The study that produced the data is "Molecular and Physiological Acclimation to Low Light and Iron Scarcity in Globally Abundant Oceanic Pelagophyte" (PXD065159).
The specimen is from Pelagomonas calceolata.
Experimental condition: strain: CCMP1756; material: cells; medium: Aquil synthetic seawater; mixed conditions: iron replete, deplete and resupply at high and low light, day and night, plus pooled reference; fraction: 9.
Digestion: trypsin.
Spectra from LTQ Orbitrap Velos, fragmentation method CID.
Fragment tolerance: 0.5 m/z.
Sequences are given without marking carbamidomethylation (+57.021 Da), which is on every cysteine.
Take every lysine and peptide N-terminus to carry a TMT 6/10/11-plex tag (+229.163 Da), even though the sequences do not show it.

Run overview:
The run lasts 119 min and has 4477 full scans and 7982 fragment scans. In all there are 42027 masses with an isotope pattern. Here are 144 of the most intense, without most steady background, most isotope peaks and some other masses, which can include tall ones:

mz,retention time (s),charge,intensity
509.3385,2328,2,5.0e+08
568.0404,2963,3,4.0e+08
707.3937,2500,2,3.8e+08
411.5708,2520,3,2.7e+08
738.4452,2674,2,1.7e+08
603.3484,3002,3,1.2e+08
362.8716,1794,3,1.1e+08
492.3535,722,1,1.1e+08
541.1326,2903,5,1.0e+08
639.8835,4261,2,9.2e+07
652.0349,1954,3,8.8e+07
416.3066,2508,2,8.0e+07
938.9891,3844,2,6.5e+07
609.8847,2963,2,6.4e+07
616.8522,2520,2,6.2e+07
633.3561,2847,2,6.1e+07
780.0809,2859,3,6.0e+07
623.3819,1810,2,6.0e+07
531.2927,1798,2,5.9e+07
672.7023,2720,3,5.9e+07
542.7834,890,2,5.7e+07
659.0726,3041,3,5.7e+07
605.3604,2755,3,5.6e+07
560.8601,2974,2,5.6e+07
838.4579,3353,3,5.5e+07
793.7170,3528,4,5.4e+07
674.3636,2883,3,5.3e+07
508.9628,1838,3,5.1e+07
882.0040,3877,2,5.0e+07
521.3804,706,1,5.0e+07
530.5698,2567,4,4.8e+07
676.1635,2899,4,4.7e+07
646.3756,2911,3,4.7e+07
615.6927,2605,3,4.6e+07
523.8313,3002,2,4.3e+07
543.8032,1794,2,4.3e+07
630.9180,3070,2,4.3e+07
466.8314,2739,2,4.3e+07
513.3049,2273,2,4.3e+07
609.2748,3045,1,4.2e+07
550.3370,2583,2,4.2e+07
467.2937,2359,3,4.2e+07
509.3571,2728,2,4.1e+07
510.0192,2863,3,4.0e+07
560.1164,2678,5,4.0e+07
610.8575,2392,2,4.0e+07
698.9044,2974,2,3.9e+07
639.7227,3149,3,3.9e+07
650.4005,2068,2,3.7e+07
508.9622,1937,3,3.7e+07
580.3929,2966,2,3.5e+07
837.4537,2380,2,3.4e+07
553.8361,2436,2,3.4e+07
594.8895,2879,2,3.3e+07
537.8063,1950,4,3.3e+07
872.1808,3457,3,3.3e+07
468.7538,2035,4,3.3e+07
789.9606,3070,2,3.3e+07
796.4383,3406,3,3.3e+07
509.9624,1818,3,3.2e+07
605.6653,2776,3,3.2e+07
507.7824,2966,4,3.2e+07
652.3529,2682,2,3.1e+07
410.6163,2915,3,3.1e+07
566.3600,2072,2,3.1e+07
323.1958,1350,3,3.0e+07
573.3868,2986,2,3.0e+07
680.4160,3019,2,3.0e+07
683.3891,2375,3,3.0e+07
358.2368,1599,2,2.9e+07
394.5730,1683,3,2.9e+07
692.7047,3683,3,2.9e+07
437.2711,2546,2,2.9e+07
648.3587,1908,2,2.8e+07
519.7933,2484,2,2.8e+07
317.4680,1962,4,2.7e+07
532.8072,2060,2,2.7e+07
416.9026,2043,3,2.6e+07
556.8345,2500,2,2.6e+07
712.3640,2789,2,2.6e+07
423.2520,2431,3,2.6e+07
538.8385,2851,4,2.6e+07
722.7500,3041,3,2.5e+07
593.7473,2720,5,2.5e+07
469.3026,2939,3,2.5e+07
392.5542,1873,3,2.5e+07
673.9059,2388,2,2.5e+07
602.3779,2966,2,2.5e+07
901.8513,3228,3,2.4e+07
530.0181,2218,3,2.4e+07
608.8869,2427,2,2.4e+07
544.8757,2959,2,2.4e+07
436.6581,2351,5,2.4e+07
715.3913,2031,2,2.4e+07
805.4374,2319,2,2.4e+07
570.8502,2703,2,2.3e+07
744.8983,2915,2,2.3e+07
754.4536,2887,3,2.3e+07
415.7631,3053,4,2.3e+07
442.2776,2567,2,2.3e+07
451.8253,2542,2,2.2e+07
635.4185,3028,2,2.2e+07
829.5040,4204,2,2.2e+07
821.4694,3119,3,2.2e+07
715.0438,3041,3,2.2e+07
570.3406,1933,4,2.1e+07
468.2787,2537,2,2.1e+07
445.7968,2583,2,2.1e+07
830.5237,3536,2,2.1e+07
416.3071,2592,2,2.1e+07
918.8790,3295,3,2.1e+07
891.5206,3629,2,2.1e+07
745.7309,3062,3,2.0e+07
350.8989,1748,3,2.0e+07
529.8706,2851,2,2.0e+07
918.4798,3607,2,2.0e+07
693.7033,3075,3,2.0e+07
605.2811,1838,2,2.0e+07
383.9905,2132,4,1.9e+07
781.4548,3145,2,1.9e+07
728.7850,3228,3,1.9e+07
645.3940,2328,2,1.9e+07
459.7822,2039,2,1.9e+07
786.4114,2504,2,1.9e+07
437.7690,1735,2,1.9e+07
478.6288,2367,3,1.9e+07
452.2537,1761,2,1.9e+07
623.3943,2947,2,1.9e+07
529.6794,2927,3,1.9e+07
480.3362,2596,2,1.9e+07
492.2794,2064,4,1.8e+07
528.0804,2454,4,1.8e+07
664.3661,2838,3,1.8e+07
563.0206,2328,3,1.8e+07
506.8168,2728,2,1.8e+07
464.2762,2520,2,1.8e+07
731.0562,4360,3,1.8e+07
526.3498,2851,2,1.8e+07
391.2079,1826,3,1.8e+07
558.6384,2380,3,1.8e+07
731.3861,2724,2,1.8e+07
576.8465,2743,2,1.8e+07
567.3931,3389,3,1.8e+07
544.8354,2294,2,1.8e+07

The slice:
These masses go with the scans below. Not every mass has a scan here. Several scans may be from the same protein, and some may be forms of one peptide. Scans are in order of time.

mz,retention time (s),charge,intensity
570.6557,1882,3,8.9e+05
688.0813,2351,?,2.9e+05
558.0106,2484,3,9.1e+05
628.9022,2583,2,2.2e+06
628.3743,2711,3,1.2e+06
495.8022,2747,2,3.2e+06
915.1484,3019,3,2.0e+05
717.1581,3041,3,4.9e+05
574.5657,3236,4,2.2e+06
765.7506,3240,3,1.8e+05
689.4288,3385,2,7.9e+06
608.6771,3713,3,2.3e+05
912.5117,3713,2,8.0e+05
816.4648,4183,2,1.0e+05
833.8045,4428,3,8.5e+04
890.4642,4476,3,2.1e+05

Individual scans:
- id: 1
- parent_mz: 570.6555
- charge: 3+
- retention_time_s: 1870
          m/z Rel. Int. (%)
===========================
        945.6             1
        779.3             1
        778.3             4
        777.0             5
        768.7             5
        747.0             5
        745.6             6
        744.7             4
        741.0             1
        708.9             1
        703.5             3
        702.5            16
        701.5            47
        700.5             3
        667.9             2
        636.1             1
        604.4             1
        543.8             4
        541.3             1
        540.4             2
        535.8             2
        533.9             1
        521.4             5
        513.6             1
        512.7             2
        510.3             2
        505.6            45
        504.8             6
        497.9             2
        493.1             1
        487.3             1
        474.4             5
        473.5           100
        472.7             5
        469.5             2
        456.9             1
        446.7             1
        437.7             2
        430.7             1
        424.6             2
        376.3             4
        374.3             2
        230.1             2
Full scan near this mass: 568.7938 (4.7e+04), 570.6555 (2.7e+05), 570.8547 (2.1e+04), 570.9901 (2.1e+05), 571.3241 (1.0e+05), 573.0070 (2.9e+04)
Possible identities: {"KCM[Oxidation]DPVEK": 0.95}
Interpreted peaks: y1 376.3 | y6-H2O²⁺ 473.5 | b4²⁺ or y2 505.6 | y4 701.5 | y4+i 702.5

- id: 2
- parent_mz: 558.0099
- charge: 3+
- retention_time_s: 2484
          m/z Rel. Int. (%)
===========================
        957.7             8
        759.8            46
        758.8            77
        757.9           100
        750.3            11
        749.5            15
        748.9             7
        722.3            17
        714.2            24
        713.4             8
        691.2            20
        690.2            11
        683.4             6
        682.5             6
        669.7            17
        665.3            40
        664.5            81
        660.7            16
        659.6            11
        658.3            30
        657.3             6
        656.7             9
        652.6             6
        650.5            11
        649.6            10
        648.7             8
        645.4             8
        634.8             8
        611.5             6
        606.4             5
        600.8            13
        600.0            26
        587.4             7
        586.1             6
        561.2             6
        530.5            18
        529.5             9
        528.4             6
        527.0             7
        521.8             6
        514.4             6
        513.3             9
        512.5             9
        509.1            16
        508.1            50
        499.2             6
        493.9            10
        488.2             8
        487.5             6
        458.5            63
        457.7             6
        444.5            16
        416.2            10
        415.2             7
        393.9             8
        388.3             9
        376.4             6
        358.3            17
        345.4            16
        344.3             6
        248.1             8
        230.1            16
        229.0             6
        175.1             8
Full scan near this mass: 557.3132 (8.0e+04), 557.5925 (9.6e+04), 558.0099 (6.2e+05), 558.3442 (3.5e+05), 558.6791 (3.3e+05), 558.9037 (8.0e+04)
Possible identities: {"QKAEVALEVAR": 0.99}
Interpreted peaks: y1 175.1 | y3 345.4 | b1 358.3 | b3²⁺ 393.9 | b4²⁺ 458.5 | b5²⁺ 508.1 | y5 587.4 | b7²⁺ 600.0 | y10²⁺ or y6 658.3 | b8²⁺ 664.5 | b9²⁺ 714.2 | b10²⁺ 749.5 | y9 957.7

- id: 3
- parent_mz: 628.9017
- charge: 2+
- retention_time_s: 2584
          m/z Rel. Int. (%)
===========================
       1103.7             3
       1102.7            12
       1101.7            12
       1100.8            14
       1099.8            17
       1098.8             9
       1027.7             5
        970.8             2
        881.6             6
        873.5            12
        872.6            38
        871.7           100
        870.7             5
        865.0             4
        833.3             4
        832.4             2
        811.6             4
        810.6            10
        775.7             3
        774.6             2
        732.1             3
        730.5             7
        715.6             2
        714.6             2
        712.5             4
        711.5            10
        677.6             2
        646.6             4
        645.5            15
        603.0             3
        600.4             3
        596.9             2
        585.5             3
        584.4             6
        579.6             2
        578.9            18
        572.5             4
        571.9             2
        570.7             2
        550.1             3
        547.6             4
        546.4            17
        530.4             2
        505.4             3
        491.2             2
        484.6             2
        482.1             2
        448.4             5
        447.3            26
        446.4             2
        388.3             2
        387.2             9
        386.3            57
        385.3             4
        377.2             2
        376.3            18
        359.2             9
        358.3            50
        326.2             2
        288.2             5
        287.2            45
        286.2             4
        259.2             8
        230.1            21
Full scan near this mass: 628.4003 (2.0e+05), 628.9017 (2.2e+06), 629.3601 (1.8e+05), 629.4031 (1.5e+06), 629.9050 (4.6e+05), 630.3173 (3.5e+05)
Possible identities: {"GVPEVVAK": 0.99}
Interpreted peaks: a1 259.2 | b1 287.2 | a2 358.3 | y1 376.3 | y1+i 377.2 | b2 386.3 | b2+i 387.2 | y2 447.3 | y2+i 448.4 | y3 546.4 | y4 645.5 | y4+i 646.6 | b5 711.5 | b5+i 712.5 | y5 774.6 | b6 810.6 | b6+i 811.6 | y6 871.7 | y6+i 872.6 | b7 881.6

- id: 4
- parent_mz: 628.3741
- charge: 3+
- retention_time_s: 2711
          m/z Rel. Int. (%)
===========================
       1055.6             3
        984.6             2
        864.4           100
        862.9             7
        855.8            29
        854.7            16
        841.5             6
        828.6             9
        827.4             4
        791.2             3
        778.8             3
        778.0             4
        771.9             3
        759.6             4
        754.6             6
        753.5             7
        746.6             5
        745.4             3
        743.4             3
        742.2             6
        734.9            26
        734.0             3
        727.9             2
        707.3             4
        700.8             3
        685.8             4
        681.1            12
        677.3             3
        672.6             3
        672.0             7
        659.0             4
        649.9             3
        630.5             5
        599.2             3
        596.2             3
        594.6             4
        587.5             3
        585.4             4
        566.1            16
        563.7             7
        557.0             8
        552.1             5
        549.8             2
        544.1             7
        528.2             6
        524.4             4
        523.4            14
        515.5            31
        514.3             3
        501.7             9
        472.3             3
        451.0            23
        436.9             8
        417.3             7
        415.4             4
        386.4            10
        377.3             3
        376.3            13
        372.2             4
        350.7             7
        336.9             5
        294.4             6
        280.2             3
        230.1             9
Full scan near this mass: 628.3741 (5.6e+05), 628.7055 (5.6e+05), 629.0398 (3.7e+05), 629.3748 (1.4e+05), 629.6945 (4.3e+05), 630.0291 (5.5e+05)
Possible identities: {"KLAEETETFK": 0.99}
Interpreted peaks: y1 376.3 | y1+i 377.3 | b3²⁺ 386.4 | b4²⁺ 451.0 | b5²⁺ 515.5 | y2 523.4 | y2+i 524.4 | b6²⁺ 566.1 | b1 587.5 | b7²⁺ 630.5 | b8²⁺ 681.1 | y5 854.7

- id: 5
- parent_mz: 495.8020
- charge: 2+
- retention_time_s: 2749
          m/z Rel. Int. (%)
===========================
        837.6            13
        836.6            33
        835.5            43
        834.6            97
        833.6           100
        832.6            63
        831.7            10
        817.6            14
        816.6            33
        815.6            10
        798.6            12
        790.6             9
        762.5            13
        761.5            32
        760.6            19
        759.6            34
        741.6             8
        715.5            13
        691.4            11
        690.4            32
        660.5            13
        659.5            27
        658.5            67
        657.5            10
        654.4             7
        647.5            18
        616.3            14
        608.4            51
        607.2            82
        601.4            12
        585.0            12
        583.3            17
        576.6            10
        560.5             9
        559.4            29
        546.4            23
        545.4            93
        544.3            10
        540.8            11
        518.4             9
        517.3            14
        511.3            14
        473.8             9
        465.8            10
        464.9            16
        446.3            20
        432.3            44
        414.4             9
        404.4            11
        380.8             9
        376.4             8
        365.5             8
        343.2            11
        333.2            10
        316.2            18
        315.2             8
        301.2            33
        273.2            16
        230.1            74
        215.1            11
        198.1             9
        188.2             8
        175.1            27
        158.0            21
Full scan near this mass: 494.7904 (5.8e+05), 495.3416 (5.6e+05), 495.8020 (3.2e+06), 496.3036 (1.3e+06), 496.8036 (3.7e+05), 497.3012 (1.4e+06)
Possible identities: {"AMLLTGR": 0.99}
Interpreted peaks: y1 175.1 | y2-NH3 215.1 | a1 273.2 | b1 301.2 | y3-H2O 315.2 | y3-NH3 316.2 | y3 333.2 | b2 432.3 | y4 446.3 | a3 517.3 | b3 545.4 | b3+i 546.4 | y5 559.4 | y5+i 560.5 | b4 658.5 | b4+i 659.5 | y6 690.4 | y6+i 691.4 | b5-H2O 741.6 | b5 759.6 | b5+i 760.6 | b6-H2O 798.6 | b6 816.6 | b6+i 817.6

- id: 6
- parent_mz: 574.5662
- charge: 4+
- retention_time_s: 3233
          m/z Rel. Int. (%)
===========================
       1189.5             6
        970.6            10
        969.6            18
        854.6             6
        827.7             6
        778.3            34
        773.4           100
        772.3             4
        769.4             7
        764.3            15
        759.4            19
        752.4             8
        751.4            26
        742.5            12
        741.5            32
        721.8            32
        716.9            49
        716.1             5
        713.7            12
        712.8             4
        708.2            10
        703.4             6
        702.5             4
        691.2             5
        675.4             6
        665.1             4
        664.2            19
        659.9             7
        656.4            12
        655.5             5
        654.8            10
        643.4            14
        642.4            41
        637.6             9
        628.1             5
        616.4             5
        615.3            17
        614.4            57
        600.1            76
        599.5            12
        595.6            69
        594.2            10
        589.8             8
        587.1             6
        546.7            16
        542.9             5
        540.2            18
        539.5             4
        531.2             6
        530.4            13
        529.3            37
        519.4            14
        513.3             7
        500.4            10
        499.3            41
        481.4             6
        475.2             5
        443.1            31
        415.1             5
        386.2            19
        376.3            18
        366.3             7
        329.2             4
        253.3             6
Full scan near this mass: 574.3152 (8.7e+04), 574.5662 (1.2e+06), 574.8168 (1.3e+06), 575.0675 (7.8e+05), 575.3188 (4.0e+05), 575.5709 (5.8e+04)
Possible identities: {"ALDLVLDHPNNLHDLGGPR": 0.99}
Interpreted peaks: y3 329.2 | y7²⁺ 376.3 | y4 386.2 | y12³⁺ 443.1 | y5 499.3 | y5+i 500.4 | b3 529.3 | b3+i 530.4 | y11²⁺ 595.6 | b14³⁺ 600.1 | y6 614.4 | y6+i 615.3 | b15³⁺ 637.6 | b4 642.4 | b4+i 643.4 | y12-H2O²⁺ 654.8 | b16³⁺ 656.4 | y12²⁺ 664.2 | b11²⁺ 716.9 | y13²⁺ 721.8 | b5 741.5 | b5+i 742.5 | y7 751.4 | y7+i 752.4 | b12²⁺ 773.4 | y14²⁺ 778.3 | y15²⁺ 827.7 | b6 854.6 | b7 969.6 | b7+i 970.6 | y11 1189.5

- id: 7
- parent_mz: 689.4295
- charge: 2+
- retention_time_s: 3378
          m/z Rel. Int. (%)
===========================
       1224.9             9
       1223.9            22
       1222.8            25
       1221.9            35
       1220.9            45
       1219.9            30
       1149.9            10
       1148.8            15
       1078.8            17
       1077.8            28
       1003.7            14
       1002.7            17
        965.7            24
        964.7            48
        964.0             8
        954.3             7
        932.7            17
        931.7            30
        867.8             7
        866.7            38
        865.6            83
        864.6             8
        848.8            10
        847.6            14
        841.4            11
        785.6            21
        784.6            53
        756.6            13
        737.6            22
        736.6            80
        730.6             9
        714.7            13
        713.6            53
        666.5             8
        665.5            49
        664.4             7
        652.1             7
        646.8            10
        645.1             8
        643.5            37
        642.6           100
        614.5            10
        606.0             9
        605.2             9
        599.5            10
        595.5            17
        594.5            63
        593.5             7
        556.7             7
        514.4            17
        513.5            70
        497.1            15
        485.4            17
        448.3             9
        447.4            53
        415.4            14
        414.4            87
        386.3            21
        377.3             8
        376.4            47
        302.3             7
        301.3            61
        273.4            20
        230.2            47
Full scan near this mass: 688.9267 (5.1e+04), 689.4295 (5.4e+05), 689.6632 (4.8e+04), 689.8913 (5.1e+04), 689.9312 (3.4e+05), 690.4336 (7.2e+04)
Possible identities: {"ALVEAAFAK": 0.99}
Interpreted peaks: a1 273.4 | b1 301.3 | y1 376.4 | y1+i 377.3 | a2 386.3 | b2 414.4 | b2+i 415.4 | y2 447.4 | y2+i 448.3 | a3 485.4 | b3 513.5 | b3+i 514.4 | y3 594.5 | y3+i 595.5 | a4 614.5 | b4 642.6 | b4+i 643.5 | y4 665.5 | y4+i 666.5 | b5 713.6 | b5+i 714.7 | y5 736.6 | y5+i 737.6 | a6 756.6 | b6 784.6 | b6+i 785.6 | y6 865.6 | y6+i 866.7 | b7 931.7 | b7+i 932.7 | y7 964.7 | y7+i 965.7 | b8 1002.7 | b8+i 1003.7 | y8 1077.8 | y8+i 1078.8

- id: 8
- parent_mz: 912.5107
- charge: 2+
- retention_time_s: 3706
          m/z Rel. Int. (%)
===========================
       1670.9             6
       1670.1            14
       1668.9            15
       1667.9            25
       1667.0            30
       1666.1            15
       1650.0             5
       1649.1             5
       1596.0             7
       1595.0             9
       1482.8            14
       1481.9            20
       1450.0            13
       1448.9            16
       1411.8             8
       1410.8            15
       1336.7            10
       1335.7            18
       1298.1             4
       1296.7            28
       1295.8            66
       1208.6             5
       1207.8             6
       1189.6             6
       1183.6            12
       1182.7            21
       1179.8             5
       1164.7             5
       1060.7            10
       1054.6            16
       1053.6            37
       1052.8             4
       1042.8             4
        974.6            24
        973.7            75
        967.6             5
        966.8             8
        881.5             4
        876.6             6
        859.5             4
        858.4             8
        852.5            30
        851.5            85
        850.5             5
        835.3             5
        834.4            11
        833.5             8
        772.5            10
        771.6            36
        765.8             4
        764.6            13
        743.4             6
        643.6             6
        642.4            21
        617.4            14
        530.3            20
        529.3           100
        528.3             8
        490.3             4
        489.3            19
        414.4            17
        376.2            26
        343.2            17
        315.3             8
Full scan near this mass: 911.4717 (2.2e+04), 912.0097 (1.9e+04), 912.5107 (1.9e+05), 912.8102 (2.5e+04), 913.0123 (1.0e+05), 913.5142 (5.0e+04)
Possible identities: {"LADLESDSFQLK": 0.99}
Interpreted peaks: a1 315.3 | b1 343.2 | y1 376.2 | b2 414.4 | y2 489.3 | y2+i 490.3 | b3 529.3 | b3+i 530.3 | y3 617.4 | b4 642.4 | b4+i 643.6 | a5 743.4 | y4 764.6 | b5 771.6 | b5+i 772.5 | y5-H2O 833.5 | y5-NH3 834.4 | y5-NH3+i 835.3 | y5 851.5 | y5+i 852.5 | b6 858.4 | b6+i 859.5 | y6 966.8 | b7 973.7 | b7+i 974.6 | y7 1053.6 | y7+i 1054.6 | b8 1060.7 | y8-H2O 1164.7 | a9 1179.8 | y8 1182.7 | y8+i 1183.6 | b9-H2O 1189.6 | b9 1207.8 | b9+i 1208.6 | y9 1295.8 | y9+i 1296.7 | b10 1335.7 | b10+i 1336.7 | y10 1410.8 | y10+i 1411.8 | b11 1448.9 | b11+i 1450.0 | y11 1481.9 | y11+i 1482.8

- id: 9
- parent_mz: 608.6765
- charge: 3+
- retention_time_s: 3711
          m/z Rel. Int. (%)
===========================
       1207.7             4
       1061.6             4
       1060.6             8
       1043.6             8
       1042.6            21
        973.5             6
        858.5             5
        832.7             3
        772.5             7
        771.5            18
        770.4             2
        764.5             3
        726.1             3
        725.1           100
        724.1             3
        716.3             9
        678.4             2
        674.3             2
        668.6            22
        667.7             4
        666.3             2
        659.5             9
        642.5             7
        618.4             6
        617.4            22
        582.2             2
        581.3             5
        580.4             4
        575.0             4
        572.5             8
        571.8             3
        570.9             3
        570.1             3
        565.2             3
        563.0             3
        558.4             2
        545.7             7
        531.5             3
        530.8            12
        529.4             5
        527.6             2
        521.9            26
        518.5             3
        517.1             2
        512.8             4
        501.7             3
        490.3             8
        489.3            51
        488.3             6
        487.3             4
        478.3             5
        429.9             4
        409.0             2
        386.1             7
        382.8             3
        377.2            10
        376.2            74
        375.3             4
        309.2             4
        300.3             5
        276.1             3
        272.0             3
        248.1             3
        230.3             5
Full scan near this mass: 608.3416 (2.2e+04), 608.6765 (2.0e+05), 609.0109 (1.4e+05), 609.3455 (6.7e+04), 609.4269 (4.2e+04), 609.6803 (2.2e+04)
Same neutral mass as scan 8, at another charge and at about the same time. Recurring here: scan 8's b6, b7, b8, b9, y1, y2, y3 and y4.
Possible identities: {"LADLESDSFQLK": 0.99}
Interpreted peaks: y3²⁺ 309.2 | y1 376.2 | y1+i 377.2 | y4²⁺ 382.8 | b6²⁺ 429.9 | b7²⁺ 487.3 | y2 489.3 | y2+i 490.3 | b8-H2O²⁺ 521.9 | b3 529.4 | b8²⁺ 530.8 | y3 617.4 | y3+i 618.4 | b4 642.5 | b10-H2O²⁺ 659.5 | b10²⁺ 668.6 | b11-H2O²⁺ or b11-NH3²⁺ 716.3 | b11²⁺ 725.1 | y4 764.5 | b5 771.5 | b5+i 772.5 | b6 858.5 | b7 973.5 | b8-H2O 1042.6 | b8-H2O+i 1043.6 | b8 1060.6 | b8+i 1061.6 | b9 1207.7

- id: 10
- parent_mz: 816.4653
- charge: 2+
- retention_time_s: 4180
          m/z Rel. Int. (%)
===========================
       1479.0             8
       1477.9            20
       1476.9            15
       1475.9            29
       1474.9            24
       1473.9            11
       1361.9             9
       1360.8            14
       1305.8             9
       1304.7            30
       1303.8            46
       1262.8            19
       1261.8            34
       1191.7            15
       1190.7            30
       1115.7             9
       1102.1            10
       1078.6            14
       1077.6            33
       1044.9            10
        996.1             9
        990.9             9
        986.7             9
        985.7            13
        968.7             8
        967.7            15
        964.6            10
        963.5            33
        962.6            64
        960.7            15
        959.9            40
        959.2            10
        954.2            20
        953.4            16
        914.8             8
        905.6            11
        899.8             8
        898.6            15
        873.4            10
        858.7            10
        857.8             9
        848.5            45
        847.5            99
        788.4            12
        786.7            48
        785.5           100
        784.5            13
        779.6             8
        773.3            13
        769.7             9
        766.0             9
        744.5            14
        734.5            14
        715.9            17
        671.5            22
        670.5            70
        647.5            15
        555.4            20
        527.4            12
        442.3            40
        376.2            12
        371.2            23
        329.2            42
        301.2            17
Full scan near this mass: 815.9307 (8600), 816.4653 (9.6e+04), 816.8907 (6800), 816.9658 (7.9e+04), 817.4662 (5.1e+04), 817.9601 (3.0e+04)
Possible identities: {"VLIDDLSFEVPR": 0.99}
Interpreted peaks: b1 329.2 | y3 371.2 | b2 442.3 | a3 527.4 | b3 555.4 | y5 647.5 | b4 670.5 | b4+i 671.5 | y6 734.5 | b5 785.5 | y7 847.5 | y7+i 848.5 | b6 898.6 | b6+i 899.8 | y8 962.6 | y8+i 963.5 | b7-H2O 967.7 | b7-H2O+i 968.7 | b7 985.7 | b7+i 986.7 | y9 1077.6 | y9+i 1078.6 | y10 1190.7 | y10+i 1191.7 | b9 1261.8 | b9+i 1262.8 | y11 1303.8 | y11+i 1304.7 | b10 1360.8 | b10+i 1361.9

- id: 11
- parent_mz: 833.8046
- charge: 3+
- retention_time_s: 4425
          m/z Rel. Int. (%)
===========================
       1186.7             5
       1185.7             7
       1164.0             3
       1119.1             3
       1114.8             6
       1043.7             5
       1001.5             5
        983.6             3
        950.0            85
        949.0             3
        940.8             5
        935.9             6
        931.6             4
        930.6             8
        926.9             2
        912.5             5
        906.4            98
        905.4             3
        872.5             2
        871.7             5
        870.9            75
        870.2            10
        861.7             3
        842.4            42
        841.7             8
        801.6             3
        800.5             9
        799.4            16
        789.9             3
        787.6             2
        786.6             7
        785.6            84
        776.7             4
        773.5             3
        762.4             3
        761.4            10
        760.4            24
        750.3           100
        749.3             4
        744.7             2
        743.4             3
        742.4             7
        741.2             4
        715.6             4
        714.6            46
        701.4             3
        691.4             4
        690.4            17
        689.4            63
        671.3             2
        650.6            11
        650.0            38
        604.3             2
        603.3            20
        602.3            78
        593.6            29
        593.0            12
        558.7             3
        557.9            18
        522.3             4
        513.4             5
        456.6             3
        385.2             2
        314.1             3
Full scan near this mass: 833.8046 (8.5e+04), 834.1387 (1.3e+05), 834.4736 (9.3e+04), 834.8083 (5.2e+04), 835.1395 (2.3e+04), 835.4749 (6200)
Possible identities: {"TLTGVQTLAALEAALGASPSTAAR": 0.90}
Interpreted peaks: b9²⁺ 557.9 | b10²⁺ 593.6 | y6 or b4 602.3 | b11²⁺ 650.0 | y7 689.4 | y7+i 690.4 | b5 701.4 | b12²⁺ 714.6 | y8-H2O 742.4 | b13²⁺ 750.3 | y8 760.4 | y8+i 761.4 | y17²⁺ or b14²⁺ 785.6 | y9-H2O 799.4 | y9-H2O+i 800.5 | b15²⁺ 842.4 | b16²⁺ 870.9 | b17²⁺ 906.4 | y10 or b7 930.6 | y20²⁺ or b18²⁺ 950.0 | y11-H2O 983.6 | y11 1001.5 | b8 1043.7 | b9 1114.8 | b10 1185.7 | b10+i 1186.7

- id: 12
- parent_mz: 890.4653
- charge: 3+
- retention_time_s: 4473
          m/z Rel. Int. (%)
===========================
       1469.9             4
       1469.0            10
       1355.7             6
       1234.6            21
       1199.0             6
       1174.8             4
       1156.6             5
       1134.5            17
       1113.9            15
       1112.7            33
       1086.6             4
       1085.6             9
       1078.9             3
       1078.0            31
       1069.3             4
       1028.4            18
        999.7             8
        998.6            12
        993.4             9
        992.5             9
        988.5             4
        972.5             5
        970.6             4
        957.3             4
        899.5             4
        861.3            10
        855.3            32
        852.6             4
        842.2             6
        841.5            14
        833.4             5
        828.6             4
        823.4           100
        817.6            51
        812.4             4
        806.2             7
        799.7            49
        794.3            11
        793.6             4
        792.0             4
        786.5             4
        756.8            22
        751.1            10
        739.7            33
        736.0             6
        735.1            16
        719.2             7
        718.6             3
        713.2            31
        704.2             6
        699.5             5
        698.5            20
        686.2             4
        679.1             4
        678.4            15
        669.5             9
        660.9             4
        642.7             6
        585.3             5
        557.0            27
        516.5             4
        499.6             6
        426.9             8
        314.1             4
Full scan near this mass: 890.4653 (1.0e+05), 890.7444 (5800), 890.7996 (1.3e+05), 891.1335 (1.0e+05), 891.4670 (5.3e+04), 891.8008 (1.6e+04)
Possible identities: {"AGNLITAQNPQSADACAAAVIEALA": 0.90}
Interpreted peaks: y5 516.5 | b9²⁺ 557.0 | b4 585.3 | b11²⁺ or y7-NH3 669.5 | b5 698.5 | b5+i 699.5 | b12²⁺ 713.2 | b13-H2O²⁺ 739.7 | b6 799.7 | b14²⁺ 806.2 | y9 828.6 | b15²⁺ 841.5 | b7-H2O 852.6 | b17²⁺ 957.3 | y10 988.5 | b18²⁺ 992.5 | b8 998.6 | b8+i 999.7 | b19²⁺ 1028.4 | b20²⁺ 1078.0 | b9 1112.7 | b21²⁺ 1134.5 | y12 1174.8

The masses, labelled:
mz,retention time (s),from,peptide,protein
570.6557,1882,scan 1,KCM[Oxidation]DPVEK,Heat shock protein 70 (A0A8J2SH46)
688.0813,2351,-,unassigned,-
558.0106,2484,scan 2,QKAEVALEVAR,Uncharacterized protein (A0A8J2T1D1)
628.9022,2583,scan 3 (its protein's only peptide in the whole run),GVPEVVAK,Anaphase-promoting complex subunit 4 WD40 domain-containing protein (A0A7S3ZYU1) (rests on one peptide)
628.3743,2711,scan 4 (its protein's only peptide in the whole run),KLAEETETFK,Multiprotein bridging factor 1 N-terminal domain-containing protein (A0A8J2SCS4) (rests on one peptide)
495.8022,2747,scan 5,AMLLTGR,Sulfatase N-terminal domain-containing protein (A0A7S3ZVJ1)
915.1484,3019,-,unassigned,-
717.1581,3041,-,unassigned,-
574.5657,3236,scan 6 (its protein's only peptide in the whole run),ALDLVLDHPNNLHDLGGPR,Redoxin domain-containing protein (A0A8J2WUH8) (rests on one peptide)
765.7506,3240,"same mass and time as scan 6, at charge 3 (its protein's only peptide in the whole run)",ALDLVLDHPNNLHDLGGPR,Redoxin domain-containing protein (A0A8J2WUH8) (rests on one peptide)
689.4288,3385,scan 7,ALVEAAFAK,DJ-1/PfpI domain-containing protein (A0A8J2X2A5)
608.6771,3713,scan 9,LADLESDSFQLK,Uncharacterized protein (A0A8J2T1D1)
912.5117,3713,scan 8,LADLESDSFQLK,Uncharacterized protein (A0A8J2T1D1)
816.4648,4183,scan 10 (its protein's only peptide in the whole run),VLIDDLSFEVPR,ABC transporter domain-containing protein (A0A8J2SVD6) (rests on one peptide)
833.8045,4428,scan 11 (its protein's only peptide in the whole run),TLTGVQTLAALEAALGASPSTAAR,Thioredoxin domain-containing protein (A0A7S4A5B4) (rests on one peptide)
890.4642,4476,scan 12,AGNLITAQNPQSADACAAAVIEALA,DJ-1/PfpI domain-containing protein (A0A8J2X2A5)

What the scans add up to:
- Scans 2, 8 and 9: 2 peptides of Uncharacterized protein (PECAL_5P27460, A0A8J2T1D1). These scans cover residues 11-22 and 110-120 of its 420 residues.
- Scans 7 and 12: 2 peptides of DJ-1/PfpI domain-containing protein (PECAL_5P03980, A0A8J2X2A5). These scans cover residues 119-127 and 205-229 of its 229 residues.